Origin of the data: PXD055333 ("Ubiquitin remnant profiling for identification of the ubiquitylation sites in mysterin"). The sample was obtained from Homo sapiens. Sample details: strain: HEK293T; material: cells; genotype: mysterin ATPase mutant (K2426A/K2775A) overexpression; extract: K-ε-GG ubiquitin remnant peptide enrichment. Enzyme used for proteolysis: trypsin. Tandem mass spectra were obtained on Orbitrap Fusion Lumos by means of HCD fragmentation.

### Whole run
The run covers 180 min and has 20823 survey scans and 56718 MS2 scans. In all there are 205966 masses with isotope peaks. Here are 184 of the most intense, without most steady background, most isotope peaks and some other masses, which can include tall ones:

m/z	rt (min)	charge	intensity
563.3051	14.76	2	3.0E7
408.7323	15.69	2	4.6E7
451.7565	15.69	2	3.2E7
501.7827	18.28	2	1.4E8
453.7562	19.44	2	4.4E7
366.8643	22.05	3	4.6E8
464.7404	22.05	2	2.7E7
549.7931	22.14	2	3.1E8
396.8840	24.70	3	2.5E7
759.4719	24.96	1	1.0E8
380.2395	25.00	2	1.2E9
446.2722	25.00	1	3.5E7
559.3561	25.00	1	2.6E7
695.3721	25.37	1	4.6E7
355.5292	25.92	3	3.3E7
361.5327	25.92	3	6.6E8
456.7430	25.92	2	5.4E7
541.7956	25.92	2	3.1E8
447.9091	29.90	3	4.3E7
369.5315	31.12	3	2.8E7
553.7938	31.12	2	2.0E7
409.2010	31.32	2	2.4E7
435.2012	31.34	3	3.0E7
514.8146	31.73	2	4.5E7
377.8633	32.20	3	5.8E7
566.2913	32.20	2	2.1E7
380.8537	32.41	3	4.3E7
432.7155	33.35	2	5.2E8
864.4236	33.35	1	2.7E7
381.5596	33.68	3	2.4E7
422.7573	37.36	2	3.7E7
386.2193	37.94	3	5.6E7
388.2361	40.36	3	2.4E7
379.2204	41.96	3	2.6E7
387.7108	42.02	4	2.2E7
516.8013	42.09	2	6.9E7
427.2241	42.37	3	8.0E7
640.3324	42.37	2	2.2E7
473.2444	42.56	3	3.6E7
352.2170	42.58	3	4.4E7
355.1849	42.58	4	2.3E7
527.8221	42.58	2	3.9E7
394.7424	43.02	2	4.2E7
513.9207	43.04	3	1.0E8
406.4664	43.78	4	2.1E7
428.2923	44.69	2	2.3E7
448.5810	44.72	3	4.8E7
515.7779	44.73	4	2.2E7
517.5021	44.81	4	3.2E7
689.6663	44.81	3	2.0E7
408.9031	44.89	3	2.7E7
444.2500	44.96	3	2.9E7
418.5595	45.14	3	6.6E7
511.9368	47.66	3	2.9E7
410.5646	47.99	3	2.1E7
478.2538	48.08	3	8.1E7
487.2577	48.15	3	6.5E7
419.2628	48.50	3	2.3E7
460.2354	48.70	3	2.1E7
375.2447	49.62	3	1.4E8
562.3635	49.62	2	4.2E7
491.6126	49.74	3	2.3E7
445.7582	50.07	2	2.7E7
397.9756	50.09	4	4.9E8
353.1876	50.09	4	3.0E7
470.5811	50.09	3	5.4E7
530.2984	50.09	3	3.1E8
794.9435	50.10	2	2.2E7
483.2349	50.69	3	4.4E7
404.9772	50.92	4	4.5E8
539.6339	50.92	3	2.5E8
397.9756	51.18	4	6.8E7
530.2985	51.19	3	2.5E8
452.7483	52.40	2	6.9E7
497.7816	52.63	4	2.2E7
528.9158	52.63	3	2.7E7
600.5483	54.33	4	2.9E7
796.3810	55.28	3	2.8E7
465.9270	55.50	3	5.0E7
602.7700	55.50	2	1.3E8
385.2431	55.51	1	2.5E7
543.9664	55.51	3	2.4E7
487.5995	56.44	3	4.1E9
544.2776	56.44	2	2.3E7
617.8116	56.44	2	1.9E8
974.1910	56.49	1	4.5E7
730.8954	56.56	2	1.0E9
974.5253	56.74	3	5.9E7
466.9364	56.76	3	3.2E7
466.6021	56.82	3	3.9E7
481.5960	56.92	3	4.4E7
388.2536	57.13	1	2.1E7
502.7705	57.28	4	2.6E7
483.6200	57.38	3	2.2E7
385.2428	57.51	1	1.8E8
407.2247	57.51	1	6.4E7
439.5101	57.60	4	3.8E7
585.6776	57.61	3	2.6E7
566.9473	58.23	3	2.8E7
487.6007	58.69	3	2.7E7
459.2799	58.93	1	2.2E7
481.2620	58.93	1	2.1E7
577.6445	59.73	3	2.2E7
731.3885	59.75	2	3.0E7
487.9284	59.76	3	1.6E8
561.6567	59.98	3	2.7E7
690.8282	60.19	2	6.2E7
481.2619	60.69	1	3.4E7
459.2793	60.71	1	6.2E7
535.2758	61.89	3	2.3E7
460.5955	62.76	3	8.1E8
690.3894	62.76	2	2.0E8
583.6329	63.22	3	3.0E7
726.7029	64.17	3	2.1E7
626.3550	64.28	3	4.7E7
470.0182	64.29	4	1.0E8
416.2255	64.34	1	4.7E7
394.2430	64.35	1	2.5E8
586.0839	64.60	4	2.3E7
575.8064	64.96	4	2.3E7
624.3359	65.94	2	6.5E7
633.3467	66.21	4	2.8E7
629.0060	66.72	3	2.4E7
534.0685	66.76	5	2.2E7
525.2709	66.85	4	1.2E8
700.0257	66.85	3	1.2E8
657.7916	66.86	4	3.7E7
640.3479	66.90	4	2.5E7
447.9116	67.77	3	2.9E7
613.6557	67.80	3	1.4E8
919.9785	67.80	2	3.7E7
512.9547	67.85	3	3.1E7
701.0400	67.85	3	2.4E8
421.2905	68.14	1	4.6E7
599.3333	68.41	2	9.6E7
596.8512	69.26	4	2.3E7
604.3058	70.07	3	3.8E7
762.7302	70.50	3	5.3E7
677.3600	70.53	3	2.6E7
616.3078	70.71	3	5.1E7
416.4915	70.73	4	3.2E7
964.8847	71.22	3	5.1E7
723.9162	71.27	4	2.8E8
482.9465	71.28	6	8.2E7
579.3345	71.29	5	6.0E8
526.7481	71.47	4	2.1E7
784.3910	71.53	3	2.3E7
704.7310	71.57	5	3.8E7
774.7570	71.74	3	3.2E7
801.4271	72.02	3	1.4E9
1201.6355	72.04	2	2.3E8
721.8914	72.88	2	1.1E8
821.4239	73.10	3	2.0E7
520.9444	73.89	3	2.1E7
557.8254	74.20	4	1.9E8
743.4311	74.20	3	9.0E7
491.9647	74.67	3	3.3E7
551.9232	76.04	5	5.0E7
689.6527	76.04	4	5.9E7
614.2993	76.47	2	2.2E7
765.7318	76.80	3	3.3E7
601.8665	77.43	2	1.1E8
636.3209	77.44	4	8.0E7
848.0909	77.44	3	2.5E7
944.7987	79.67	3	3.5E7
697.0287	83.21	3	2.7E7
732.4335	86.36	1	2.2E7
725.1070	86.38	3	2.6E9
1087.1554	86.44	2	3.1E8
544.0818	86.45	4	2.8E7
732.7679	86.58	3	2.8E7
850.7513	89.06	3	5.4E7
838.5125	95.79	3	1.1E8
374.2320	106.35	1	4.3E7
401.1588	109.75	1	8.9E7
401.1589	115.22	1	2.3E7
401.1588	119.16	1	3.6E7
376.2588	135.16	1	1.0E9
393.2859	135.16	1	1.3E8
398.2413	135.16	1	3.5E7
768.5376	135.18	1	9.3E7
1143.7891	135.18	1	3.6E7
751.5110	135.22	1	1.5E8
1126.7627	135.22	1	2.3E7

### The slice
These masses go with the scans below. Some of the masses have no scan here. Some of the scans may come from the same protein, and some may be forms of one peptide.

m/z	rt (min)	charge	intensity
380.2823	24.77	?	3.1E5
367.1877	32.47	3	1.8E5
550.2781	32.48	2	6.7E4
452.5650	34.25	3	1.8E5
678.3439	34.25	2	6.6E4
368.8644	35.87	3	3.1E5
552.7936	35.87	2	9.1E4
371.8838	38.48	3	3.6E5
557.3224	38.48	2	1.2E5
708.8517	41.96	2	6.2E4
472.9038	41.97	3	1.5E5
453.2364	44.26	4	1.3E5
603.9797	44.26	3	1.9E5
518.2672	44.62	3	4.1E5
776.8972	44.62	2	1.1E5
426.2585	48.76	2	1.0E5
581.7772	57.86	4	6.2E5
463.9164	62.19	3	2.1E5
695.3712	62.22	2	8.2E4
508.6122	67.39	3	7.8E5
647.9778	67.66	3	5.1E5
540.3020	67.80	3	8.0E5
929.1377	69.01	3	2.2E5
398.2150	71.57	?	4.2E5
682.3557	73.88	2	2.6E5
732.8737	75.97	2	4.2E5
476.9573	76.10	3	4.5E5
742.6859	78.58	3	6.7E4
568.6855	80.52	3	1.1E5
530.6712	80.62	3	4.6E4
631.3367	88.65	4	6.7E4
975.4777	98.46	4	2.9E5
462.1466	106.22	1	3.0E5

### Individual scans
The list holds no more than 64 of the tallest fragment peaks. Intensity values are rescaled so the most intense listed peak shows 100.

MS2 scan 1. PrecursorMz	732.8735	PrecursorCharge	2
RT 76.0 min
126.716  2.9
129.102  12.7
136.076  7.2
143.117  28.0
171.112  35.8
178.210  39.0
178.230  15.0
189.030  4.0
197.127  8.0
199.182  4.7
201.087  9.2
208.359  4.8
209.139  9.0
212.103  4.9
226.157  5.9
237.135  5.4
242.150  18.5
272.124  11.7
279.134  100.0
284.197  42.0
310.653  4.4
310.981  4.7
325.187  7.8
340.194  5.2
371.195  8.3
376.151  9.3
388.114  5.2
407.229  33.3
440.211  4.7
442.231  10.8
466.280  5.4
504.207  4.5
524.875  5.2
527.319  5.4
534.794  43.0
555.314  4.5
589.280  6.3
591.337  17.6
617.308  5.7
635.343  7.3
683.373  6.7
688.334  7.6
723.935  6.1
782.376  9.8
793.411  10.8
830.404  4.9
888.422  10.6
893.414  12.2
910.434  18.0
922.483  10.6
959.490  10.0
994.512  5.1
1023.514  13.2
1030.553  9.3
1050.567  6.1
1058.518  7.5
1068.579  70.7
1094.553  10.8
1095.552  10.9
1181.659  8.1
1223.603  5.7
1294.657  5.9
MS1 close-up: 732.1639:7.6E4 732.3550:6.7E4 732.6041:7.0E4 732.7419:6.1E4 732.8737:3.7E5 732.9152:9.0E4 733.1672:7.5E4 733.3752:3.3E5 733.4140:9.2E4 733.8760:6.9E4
Peptide call: GLAEALQM[Oxidation]EVKPY
Estimated confidence: high
Source protein: 3-ketodihydrosphingosine reductase (KDSR, Q06136)
Interpreted peaks: y2 (279.134) | y3 (407.229) | y5 (635.343) | y6 (782.376) | y7 (910.434) | y8 (1023.514) | y9 (1094.553) | y10 (1223.603) | b2 (171.112) | b3 (242.150) | b4 (371.195) | b5 (442.231) | b6 (555.314) | b7 (683.373) | b8 (830.404) | b10 (1058.518) | y7-NH3 (893.414) | y9-CH4SO (1030.553) | a2 (143.117) | a6 (527.319) | int(AE) (201.087) | int(KP) (226.157) | int(AEA) (272.124) | int(M[Oxidation]EV) (376.151) | imm(Y) (136.076) | y9 isotope (1095.552)

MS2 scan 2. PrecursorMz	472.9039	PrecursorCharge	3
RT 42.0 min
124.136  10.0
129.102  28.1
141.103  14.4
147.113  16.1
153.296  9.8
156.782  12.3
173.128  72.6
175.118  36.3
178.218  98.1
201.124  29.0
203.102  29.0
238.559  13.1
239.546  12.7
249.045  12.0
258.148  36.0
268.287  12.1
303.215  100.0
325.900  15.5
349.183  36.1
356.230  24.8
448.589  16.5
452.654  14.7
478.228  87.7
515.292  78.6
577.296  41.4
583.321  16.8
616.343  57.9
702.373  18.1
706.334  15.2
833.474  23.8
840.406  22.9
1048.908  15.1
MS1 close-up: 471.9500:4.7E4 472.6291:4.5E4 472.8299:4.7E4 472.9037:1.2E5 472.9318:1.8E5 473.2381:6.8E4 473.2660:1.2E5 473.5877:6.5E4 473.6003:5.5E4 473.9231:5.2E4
Peptide call: K[GG]LPEEEVESSR
Estimated confidence: high
Source protein: Pericentriolar material 1 protein (PCM1, Q15154)
Interpreted peaks: y1 (175.118) | y3 (349.183) | y4 (478.228) | y5 (577.296) | y6 (706.334) | b2 (356.230) | b6 (840.406)

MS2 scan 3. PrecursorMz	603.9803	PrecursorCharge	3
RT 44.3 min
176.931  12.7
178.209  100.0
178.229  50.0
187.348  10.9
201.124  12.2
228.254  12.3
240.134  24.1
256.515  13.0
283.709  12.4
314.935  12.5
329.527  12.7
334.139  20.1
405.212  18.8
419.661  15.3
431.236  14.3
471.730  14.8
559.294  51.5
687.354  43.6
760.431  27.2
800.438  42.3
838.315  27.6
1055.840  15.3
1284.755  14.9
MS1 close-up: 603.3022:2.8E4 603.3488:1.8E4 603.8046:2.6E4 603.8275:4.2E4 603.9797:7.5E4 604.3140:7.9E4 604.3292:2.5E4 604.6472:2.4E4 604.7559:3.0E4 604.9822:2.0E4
Peptide call: EKFYEAK[GG]LQQQQR
Estimated confidence: fairly high
Source protein: Pericentriolar material 1 protein (PCM1, Q15154)
Interpreted peaks: y3 (431.236) | y4 (559.294) | y5 (687.354) | y6 (800.438) | b3 (405.212) | b2-H2O (240.134)

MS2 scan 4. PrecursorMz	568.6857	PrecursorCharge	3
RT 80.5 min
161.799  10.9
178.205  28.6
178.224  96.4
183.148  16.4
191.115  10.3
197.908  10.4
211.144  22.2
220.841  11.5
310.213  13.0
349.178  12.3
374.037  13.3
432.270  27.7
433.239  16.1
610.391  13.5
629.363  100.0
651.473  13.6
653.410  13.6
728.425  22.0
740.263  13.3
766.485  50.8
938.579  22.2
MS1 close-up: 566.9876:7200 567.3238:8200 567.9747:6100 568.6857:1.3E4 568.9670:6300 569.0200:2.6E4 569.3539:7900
Peptide call: LK[GG]LPSIPLVPVSAQK
Estimated confidence: fairly high
Source protein: Mitochondrial import receptor subunit TOM34 (TOMM34, Q15785)
Interpreted peaks: y4 (433.239) | y6 (629.363) | y7 (728.425) | y9 (938.579) | b5 (653.410) | b6 (766.485) | b7^2 (432.270) | int(LP-CO) (183.148) | int(LP) (211.144) | int(PLV) (310.213)

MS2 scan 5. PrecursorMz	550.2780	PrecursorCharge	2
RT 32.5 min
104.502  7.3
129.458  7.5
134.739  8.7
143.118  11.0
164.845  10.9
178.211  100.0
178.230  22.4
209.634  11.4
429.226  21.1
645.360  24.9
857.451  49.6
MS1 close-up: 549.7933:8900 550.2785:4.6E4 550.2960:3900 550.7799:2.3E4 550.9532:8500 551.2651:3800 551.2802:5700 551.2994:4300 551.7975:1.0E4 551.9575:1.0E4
Peptide call: GANPDLK[GG]DR
Estimated confidence: fairly high
Source protein: Cyclin-dependent kinase 4 inhibitor C (CDKN2C, P42773)
Interpreted peaks: y4 (645.360) | y6 (857.451) | y6^2 (429.226)

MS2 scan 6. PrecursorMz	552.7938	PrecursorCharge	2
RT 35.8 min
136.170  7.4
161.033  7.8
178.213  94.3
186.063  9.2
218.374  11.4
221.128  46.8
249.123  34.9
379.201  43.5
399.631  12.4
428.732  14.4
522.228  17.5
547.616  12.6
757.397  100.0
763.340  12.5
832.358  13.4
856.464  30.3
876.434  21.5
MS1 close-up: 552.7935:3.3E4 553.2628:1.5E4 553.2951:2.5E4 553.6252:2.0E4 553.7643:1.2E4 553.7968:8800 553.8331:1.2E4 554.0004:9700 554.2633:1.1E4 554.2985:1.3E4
Peptide call: TFVPK[GG]NER
Estimated confidence: fairly high
Source protein: RNA cytosine C(5)-methyltransferase NSUN2 (NSUN2, Q08J23)
Interpreted peaks: y5 (757.397) | y5^2 (379.201) | y6 (856.464) | y6^2 (428.732) | b2 (249.123) | a2 (221.128)

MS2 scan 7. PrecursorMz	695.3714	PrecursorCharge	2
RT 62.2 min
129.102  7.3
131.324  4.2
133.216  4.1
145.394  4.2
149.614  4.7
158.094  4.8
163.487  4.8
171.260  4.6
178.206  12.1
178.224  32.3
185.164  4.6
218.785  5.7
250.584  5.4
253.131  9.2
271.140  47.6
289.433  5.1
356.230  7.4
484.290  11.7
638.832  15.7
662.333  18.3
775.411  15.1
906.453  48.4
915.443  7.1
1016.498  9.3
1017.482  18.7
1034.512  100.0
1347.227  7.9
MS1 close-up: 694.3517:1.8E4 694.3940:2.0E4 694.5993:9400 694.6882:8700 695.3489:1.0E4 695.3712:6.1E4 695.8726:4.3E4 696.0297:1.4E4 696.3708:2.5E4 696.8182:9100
Peptide call: LK[GG]QMLNELMR
Estimated confidence: high
Source protein: Pericentriolar material 1 protein (PCM1, Q15154)
Interpreted peaks: y5 (662.333) | y6 (775.411) | y7 (906.453) | y8 (1034.512) | y9^2 (638.832) | b2 (356.230) | b3 (484.290) | y1-NH3 (158.094) | y8-H2O (1016.498) | y8-NH3 (1017.482)

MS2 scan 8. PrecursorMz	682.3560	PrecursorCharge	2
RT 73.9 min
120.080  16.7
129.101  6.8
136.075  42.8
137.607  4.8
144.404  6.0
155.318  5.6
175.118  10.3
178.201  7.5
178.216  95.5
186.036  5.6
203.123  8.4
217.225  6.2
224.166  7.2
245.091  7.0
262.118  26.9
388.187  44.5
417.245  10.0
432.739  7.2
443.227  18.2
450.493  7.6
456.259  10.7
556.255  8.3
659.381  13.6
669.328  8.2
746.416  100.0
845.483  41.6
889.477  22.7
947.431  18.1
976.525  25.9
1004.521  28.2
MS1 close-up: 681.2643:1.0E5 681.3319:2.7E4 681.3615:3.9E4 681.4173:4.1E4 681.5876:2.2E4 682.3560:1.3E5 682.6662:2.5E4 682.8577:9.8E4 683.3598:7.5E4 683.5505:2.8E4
Peptide call: [Gln->pyro-Glu]-QLYMVSK[GG]ELR
Estimated confidence: high
Source protein: RNA cytosine C(5)-methyltransferase NSUN2 (NSUN2, Q08J23)
Interpreted peaks: y1 (175.118) | y3 (417.245) | y4 (659.381) | y5 (746.416) | y6 (845.483) | y7 (976.525) | b3 (388.187) | imm(Y) (136.075)

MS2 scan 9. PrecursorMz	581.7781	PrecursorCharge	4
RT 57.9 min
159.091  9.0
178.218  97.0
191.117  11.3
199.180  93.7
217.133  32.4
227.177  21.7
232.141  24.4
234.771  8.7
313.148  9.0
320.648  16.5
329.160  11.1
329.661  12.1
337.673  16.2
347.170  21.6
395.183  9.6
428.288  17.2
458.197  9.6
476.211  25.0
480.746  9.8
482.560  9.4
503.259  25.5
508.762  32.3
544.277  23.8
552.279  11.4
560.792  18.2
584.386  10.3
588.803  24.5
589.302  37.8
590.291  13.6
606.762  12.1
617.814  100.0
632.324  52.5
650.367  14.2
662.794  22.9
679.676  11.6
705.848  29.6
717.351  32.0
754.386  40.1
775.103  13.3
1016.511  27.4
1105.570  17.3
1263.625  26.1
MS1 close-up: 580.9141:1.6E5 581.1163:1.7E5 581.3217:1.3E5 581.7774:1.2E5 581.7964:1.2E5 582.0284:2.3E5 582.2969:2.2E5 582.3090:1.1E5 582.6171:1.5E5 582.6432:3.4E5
Peptide call: WK[GG]NNC[Carbamidomethyl]PFSADENYRPLAK
Estimated confidence: fairly high
Source protein: Pericentriolar material 1 protein (PCM1, Q15154)
Interpreted peaks: y4 (428.288) | y5 (584.386) | y9 (1105.570) | y10^2 (588.803) | y11 (1263.625) | y11^2 (632.324) | y12^2 (705.848) | y13^2 (754.386) | y13^3 (503.259) | b4^2 (329.160) | y9-H2O^2 (544.277) | b4-NH3^2 (320.648) | imm(W) (159.091)

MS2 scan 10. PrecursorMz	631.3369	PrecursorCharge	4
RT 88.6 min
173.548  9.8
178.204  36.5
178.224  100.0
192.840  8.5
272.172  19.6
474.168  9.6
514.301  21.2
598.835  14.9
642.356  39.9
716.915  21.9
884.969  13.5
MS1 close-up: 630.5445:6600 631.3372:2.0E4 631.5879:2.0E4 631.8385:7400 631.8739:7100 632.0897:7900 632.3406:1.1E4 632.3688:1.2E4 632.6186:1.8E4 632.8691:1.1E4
Peptide call: ALK[GG]DYKSSFADISNLLQIEPR
Estimated confidence: very low
Lower-ranked matches: ALKDYK[GG]SSFADISNLLQIEPR - very low
Localization is not certain.
Source protein: Mitochondrial import receptor subunit TOM34 (TOMM34, Q15785), if the peptide is right
Interpreted peaks, taking the likeliest candidate: y2 (272.172) | y4 (514.301) | y5 (642.356)

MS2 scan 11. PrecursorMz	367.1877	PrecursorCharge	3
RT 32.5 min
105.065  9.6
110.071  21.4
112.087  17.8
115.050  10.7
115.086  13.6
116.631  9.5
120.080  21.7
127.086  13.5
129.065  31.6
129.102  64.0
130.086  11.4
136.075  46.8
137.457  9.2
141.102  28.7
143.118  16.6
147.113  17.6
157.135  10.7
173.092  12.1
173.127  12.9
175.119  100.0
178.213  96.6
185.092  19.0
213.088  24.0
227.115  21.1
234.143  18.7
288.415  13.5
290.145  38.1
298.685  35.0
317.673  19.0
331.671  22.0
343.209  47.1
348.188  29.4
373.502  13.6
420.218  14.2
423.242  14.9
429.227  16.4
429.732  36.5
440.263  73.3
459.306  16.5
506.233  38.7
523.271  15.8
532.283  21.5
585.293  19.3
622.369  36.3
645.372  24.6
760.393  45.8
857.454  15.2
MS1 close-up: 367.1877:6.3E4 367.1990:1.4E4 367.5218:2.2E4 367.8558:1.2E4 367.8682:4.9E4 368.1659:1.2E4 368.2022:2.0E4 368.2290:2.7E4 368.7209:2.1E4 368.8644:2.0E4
The same neutral mass as scan 5, in a different charge state and at about the same time. Shared peaks include scan 5's y4, y6 and y6^2.
Peptide call: GANPDLK[GG]DR
Estimated confidence: high
Source protein: Cyclin-dependent kinase 4 inhibitor C (CDKN2C, P42773)
Interpreted peaks: y1 (175.119) | y2 (290.145) | y3 (532.283) | y4 (645.372) | y5 (760.393) | y6 (857.454) | y6^2 (429.227) | b2 (129.065) | y6-H2O^2 (420.218) | imm(R-NH3) (112.087)

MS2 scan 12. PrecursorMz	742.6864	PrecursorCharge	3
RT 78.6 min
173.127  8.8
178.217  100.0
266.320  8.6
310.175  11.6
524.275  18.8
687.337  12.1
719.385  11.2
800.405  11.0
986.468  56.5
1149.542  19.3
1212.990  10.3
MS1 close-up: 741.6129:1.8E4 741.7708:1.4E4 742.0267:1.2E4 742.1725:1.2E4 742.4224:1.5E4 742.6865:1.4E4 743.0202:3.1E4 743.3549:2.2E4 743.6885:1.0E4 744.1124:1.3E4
Peptide call: ASAYEALEK[GG]YPMAYVDYK
Estimated confidence: fairly high
Source protein: Mitochondrial import receptor subunit TOM34 (TOMM34, Q15785)
Interpreted peaks: y2 (310.175) | y4 (524.275) | y5 (687.337) | y8 (986.468) | y9 (1149.542)

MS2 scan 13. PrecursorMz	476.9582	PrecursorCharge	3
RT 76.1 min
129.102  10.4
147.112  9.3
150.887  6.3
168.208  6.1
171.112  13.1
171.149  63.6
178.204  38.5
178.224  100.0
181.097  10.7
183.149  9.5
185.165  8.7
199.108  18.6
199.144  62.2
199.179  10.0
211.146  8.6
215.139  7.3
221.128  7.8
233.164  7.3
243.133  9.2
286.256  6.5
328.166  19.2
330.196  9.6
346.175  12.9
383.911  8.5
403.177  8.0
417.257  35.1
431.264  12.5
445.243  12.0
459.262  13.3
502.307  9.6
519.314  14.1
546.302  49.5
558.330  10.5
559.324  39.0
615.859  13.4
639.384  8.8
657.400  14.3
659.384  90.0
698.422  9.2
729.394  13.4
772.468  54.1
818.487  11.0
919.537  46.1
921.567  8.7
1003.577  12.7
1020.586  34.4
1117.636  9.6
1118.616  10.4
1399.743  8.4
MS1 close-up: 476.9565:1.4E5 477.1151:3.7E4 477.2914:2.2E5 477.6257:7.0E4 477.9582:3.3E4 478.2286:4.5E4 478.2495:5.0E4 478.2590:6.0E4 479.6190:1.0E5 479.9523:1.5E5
Peptide call: VVLPTFILEK[GG]R
Estimated confidence: high
Source protein: Oxysterol-binding protein-related protein 11 (OSBPL11, Q9BXB4) (or a close relative)
Interpreted peaks: y2 (417.257) | y3 (546.302) | y4 (659.384) | y4^2 (330.196) | y5 (772.468) | y6 (919.537) | y7 (1020.586) | y8 (1117.636) | y8^2 (559.324) | y9^2 (615.859) | b2 (199.144) | b6 (657.400) | b6-H2O (639.384) | a2 (171.149) | int(PT-CO) (171.112) | int(PT-H2O) (181.097) | int(LP-CO) (183.149) | int(PT) (199.108) | int(LP) (211.146) | int(LE-CO) (215.139) | int(LE) (243.133) | int(PTF-H2O) (328.166) | int(PTF) (346.175) | int(LPTF) (459.262)

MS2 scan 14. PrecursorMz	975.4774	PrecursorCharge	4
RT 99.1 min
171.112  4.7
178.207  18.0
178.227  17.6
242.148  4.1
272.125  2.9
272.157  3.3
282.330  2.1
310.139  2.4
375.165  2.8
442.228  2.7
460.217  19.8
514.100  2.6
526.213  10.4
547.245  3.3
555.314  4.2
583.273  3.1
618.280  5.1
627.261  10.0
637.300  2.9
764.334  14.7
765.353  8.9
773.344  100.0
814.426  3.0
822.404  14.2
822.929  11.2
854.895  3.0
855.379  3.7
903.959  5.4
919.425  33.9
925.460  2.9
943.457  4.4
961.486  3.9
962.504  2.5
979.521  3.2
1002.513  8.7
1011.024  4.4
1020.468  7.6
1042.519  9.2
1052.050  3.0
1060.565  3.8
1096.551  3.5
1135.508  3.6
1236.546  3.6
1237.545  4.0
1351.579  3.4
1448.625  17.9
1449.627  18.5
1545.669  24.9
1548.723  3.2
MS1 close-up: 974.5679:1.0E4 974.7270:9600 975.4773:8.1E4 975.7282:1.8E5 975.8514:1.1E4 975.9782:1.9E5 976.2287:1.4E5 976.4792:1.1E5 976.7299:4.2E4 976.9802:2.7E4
Compared with scan 1, this peptide measures about 2434.15 Da heavier. Shared peaks include scan 1's b2, b3, b5 and b6.
Peptide call: GLAEALQMEVKPYNVYITVAYPPDTDTPGFAEENR
Estimated confidence: high
Source protein: 3-ketodihydrosphingosine reductase (KDSR, Q06136)
Interpreted peaks: y4 (547.245) | y5 (618.280) | y6 (765.353) | y8 (919.425) | y8^2 (460.217) | y9 (1020.468) | y10 (1135.508) | y11 (1236.546) | y12 (1351.579) | y13 (1448.625) | y14 (1545.669) | y14^2 (773.344) | b2 (171.112) | b3 (242.148) | b5 (442.228) | b6 (555.314) | b9 (943.457) | b10 (1042.519) | b16^2 (903.959) | b18^2 (1011.024) | b19^2 (1060.565) | y14-H2O^2 (764.334) | b18-NH3^2 (1002.513) | b19-NH3^2 (1052.050) | int(AEA) (272.125) | int(PPD) (310.139) | int(PYN) (375.165) | int(PPDTD) (526.213) | int(PPDTDT) (627.261) | int(PYNVY) (637.300) | y11 isotope (1237.545) | y13 isotope (1449.627)

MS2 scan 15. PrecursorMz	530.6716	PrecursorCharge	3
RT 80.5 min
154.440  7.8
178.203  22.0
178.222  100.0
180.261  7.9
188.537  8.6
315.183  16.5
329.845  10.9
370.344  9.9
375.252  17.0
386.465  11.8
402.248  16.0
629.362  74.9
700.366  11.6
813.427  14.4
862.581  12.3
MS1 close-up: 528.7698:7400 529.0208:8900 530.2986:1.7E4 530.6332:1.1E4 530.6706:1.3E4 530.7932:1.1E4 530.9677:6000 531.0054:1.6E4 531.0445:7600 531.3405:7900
Peptide call: LKLPSIPLVPVSAQK
Estimated confidence: low
Source protein: Mitochondrial import receptor subunit TOM34 (TOMM34, Q15785), if the peptide is right
Interpreted peaks: y6 (629.362) | y6^2 (315.183) | b7^2 (375.252) | b8 (862.581)

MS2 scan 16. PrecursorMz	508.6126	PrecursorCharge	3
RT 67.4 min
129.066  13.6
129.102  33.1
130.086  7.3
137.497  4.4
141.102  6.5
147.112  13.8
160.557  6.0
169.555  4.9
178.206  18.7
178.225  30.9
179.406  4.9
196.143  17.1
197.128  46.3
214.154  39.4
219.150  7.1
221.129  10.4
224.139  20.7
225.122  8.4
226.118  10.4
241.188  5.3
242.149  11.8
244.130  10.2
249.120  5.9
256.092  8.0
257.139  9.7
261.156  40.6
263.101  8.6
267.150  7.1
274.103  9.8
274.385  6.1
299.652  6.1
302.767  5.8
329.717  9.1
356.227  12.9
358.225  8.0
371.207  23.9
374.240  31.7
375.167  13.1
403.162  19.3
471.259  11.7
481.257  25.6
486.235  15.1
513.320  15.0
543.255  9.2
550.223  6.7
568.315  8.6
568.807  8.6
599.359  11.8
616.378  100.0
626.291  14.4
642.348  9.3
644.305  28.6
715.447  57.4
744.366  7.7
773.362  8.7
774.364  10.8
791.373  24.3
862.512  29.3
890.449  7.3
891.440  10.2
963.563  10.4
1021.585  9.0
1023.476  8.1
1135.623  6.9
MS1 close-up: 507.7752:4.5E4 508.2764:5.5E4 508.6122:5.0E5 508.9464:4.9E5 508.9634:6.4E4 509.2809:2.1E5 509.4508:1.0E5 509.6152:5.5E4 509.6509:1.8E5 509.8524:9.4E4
Peptide call: unknown

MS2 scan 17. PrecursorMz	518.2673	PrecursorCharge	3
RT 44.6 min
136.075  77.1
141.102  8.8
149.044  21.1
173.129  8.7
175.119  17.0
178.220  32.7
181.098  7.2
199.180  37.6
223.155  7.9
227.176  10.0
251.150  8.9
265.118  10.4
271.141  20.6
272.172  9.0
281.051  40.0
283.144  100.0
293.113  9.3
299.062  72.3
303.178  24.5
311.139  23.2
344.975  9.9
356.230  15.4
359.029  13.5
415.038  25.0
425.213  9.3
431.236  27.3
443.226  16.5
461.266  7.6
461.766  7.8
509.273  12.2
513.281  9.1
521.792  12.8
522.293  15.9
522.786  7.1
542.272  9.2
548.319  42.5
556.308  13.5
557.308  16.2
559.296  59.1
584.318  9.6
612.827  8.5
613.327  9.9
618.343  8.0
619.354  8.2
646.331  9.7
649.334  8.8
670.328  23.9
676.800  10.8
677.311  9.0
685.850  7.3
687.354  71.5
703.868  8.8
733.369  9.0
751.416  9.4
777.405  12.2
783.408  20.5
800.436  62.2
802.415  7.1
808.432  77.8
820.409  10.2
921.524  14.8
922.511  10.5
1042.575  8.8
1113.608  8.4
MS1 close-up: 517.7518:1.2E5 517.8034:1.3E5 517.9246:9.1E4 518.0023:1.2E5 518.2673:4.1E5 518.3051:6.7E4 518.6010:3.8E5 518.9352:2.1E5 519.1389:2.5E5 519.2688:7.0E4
Against scan 3, this peptide measures about 257.14 Da lighter. Shared peaks include that scan's y3, y4, y5 and y6.
Peptide call: FYEAK[GG]LQQQQR
Estimated confidence: high
Source protein: Pericentriolar material 1 protein (PCM1, Q15154)
Interpreted peaks: y1 (175.119) | y2 (303.178) | y3 (431.236) | y4 (559.296) | y5 (687.354) | y6 (800.436) | y7 (1042.575) | y7^2 (521.792) | y8 (1113.608) | y8^2 (557.308) | b2 (311.139) | y4-NH3 (542.272) | y5-NH3 (670.328) | y6-NH3 (783.408) | y7-NH3^2 (513.281) | y9-H2O^2 (612.827) | b6-NH3^2 (425.213) | a2 (283.144) | int(YE-CO) (265.118) | int(YE) (293.113) | int(K[GG]L) (356.230) | int(EAK[GG]) (443.226) | int(EAK[GG]L) (556.308) | imm(Y) (136.075) | y7^2 isotope (522.293) | y9-H2O^2 isotope (613.327)

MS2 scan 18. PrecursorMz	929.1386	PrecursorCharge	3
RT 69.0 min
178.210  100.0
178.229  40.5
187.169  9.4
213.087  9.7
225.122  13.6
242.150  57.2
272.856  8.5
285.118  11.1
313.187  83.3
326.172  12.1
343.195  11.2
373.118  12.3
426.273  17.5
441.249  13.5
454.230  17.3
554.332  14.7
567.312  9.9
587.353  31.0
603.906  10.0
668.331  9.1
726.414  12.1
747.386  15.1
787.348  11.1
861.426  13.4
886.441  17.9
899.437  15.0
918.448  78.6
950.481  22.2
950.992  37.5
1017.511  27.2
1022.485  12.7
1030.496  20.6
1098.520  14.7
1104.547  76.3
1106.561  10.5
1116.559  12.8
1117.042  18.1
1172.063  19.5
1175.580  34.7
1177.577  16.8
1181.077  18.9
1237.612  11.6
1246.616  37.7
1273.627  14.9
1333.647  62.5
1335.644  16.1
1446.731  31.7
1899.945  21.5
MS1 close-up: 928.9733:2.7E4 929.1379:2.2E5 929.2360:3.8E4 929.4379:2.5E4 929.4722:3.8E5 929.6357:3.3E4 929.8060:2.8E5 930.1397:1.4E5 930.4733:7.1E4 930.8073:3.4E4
Peptide call: IQALQTAC[Carbamidomethyl]PDLQLSAASVGNC[Carbamidomethyl]PTK[GG]K
Estimated confidence: high
Source protein: Pericentriolar material 1 protein (PCM1, Q15154)
Interpreted peaks: y4 (587.353) | y5 (747.386) | y6 (861.426) | y7 (918.448) | y8 (1017.511) | y9 (1104.547) | y10 (1175.580) | y11 (1246.616) | y12 (1333.647) | y13 (1446.731) | y17 (1899.945) | y17^2 (950.481) | y18^2 (1030.496) | y20^2 (1116.559) | b2 (242.150) | b3 (313.187) | b4 (426.273) | b5 (554.332) | b7 (726.414) | b8 (886.441) | b10 (1098.520) | y21-NH3^2 (1172.063) | b2-NH3 (225.122) | int(PD) (213.087) | int(PDL) (326.172) | int(LQT) (343.195) | int(C[Carbamidomethyl]PD) (373.118) | int(PDLQ) (454.230) | int(PDLQL) (567.312)

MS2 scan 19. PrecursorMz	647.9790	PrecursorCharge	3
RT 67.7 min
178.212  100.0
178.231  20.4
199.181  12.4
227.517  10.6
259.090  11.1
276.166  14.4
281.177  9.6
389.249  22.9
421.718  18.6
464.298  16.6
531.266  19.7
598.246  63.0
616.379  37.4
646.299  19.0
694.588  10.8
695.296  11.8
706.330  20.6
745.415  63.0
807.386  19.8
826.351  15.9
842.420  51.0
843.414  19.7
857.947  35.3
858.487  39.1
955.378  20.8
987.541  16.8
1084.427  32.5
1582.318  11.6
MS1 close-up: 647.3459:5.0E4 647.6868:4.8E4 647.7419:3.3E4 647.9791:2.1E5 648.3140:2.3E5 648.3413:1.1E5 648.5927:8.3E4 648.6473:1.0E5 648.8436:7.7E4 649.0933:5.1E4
Peptide call: DPQQEPMEEIENLK[GG]K
Estimated confidence: high
Source protein: Pericentriolar material 1 protein (PCM1, Q15154)
Interpreted peaks: y2 (389.249) | y4 (616.379) | y5 (745.415) | y7 (987.541) | b5 (598.246) | b6 (695.296) | b8 (955.378) | b9 (1084.427)

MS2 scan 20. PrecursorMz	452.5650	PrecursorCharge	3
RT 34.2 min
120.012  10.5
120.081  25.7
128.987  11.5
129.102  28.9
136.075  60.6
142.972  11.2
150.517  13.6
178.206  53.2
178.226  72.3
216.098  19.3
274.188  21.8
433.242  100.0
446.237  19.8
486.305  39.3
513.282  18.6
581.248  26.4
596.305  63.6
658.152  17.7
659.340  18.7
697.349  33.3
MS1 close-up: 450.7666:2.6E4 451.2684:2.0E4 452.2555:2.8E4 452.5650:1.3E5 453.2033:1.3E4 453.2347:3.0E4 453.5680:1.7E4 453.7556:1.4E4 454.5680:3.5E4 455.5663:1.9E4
Peptide call: K[GG]LSSETYSQAK
Estimated confidence: fairly high
Source protein: RNA cytosine C(5)-methyltransferase NSUN2 (NSUN2, Q08J23)
Interpreted peaks: y4 (433.242) | y5 (596.305) | y6 (697.349) | b5 (659.340) | y1-H2O (129.102) | int(SQ) (216.098) | imm(Y) (136.075)

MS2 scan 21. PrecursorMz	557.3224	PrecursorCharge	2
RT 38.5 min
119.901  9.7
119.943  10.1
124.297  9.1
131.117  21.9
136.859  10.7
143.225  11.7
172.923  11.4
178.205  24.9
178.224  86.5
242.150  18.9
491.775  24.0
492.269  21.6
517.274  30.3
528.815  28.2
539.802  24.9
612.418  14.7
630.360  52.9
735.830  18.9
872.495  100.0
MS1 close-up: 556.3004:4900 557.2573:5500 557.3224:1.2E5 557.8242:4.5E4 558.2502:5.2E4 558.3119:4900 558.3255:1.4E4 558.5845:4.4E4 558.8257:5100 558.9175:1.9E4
Peptide call: LQK[GG]LNEVR
Estimated confidence: fairly high
Source protein: Pericentriolar material 1 protein (PCM1, Q15154)
Interpreted peaks: y4 (517.274) | y5 (630.360) | y6 (872.495) | b2 (242.150) | y7-H2O^2 (491.775) | y7-NH3^2 (492.269)

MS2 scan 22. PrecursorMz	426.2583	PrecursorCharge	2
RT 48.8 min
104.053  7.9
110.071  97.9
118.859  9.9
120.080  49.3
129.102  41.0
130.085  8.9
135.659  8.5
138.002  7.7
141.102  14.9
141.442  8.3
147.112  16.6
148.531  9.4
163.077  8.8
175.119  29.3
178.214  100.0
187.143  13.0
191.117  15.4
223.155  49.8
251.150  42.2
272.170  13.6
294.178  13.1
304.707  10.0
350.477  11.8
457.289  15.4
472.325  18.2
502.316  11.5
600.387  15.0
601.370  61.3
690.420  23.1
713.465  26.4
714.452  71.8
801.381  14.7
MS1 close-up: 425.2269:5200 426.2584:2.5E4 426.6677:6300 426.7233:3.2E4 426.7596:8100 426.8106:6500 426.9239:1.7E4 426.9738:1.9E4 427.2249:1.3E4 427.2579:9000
Peptide call: not identified

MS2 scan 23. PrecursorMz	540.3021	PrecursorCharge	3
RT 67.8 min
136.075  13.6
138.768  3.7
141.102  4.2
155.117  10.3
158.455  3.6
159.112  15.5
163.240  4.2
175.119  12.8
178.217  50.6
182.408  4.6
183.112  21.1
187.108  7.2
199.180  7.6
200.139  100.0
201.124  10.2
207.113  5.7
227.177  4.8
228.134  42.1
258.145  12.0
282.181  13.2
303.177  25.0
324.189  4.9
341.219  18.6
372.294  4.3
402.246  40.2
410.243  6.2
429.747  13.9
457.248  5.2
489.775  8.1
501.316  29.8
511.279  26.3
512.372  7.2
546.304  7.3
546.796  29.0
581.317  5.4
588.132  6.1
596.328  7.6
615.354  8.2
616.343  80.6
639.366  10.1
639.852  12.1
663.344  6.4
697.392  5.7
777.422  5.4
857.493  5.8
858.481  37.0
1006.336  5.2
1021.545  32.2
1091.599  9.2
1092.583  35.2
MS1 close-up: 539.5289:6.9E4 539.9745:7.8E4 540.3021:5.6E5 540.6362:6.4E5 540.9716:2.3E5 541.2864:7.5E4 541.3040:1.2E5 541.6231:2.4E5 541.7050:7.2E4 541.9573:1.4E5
Peptide call: unidentified

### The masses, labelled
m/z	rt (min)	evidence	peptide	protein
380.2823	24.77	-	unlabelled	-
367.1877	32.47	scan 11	GANPDLK[GG]DR	CDKN2C
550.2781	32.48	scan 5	GANPDLK[GG]DR	CDKN2C
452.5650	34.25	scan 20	K[GG]LSSETYSQAK	NSUN2
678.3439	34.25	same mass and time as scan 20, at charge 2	K[GG]LSSETYSQAK	NSUN2
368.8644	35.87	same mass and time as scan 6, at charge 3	TFVPK[GG]NER	NSUN2
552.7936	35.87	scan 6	TFVPK[GG]NER	NSUN2
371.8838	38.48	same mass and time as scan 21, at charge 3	LQK[GG]LNEVR	PCM1
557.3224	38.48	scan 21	LQK[GG]LNEVR	PCM1
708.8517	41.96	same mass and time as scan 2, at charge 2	K[GG]LPEEEVESSR	PCM1
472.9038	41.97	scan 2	K[GG]LPEEEVESSR	PCM1
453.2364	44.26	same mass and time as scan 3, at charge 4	EKFYEAK[GG]LQQQQR	PCM1
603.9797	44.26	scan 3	EKFYEAK[GG]LQQQQR	PCM1
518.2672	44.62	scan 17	FYEAK[GG]LQQQQR	PCM1
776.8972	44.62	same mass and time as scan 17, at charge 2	FYEAK[GG]LQQQQR	PCM1
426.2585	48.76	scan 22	unlabelled	-
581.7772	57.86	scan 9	WK[GG]NNC[Carbamidomethyl]PFSADENYRPLAK	PCM1
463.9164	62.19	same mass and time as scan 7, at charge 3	LK[GG]QMLNELMR	PCM1
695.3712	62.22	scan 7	LK[GG]QMLNELMR	PCM1
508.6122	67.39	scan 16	unlabelled	-
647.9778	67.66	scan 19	DPQQEPMEEIENLK[GG]K	PCM1
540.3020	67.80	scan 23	unlabelled	-
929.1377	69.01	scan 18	IQALQTAC[Carbamidomethyl]PDLQLSAASVGNC[Carbamidomethyl]PTK[GG]K	PCM1
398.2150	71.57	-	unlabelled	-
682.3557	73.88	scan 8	[Gln->pyro-Glu]-QLYMVSK[GG]ELR	NSUN2
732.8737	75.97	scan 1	GLAEALQM[Oxidation]EVKPY	KDSR
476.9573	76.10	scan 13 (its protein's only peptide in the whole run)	VVLPTFILEK[GG]R	OSBPL11 (or a close relative) (rests on one peptide)
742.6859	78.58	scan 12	ASAYEALEK[GG]YPMAYVDYK	TOMM34
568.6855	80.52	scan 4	LK[GG]LPSIPLVPVSAQK	TOMM34
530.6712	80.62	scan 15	LKLPSIPLVPVSAQK (uncertain)	TOMM34, if the peptide is right
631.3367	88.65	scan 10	ALK[GG]DYKSSFADISNLLQIEPR (only a guess)	TOMM34, if the peptide is right
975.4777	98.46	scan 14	GLAEALQMEVKPYNVYITVAYPPDTDTPGFAEENR	KDSR
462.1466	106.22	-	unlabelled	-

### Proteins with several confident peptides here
- Scans 1 and 14: 2 peptides of 3-ketodihydrosphingosine reductase (KDSR, Q06136). These scans cover residues 195-229 of its 332 residues.
- Scans 2, 3, 7, 9, 17, 18, 19 and 21: 8 peptides of Pericentriolar material 1 protein (PCM1, Q15154). These scans cover residues 264-278, 490-497, 732-744, 763-787, 953-970, 1075-1084 and 1198-1208 of its 2024 residues.
- Scans 4 and 12: 2 peptides of Mitochondrial import receptor subunit TOM34 (TOMM34, Q15785). These scans cover residues 92-109 and 142-156 of its 309 residues. Scans 10 and 15 may belong here too.
- Scans 6, 8 and 20: 3 peptides of RNA cytosine C(5)-methyltransferase NSUN2 (NSUN2, Q08J23). These scans cover residues 559-568, 640-650 and 688-695 of its 767 residues.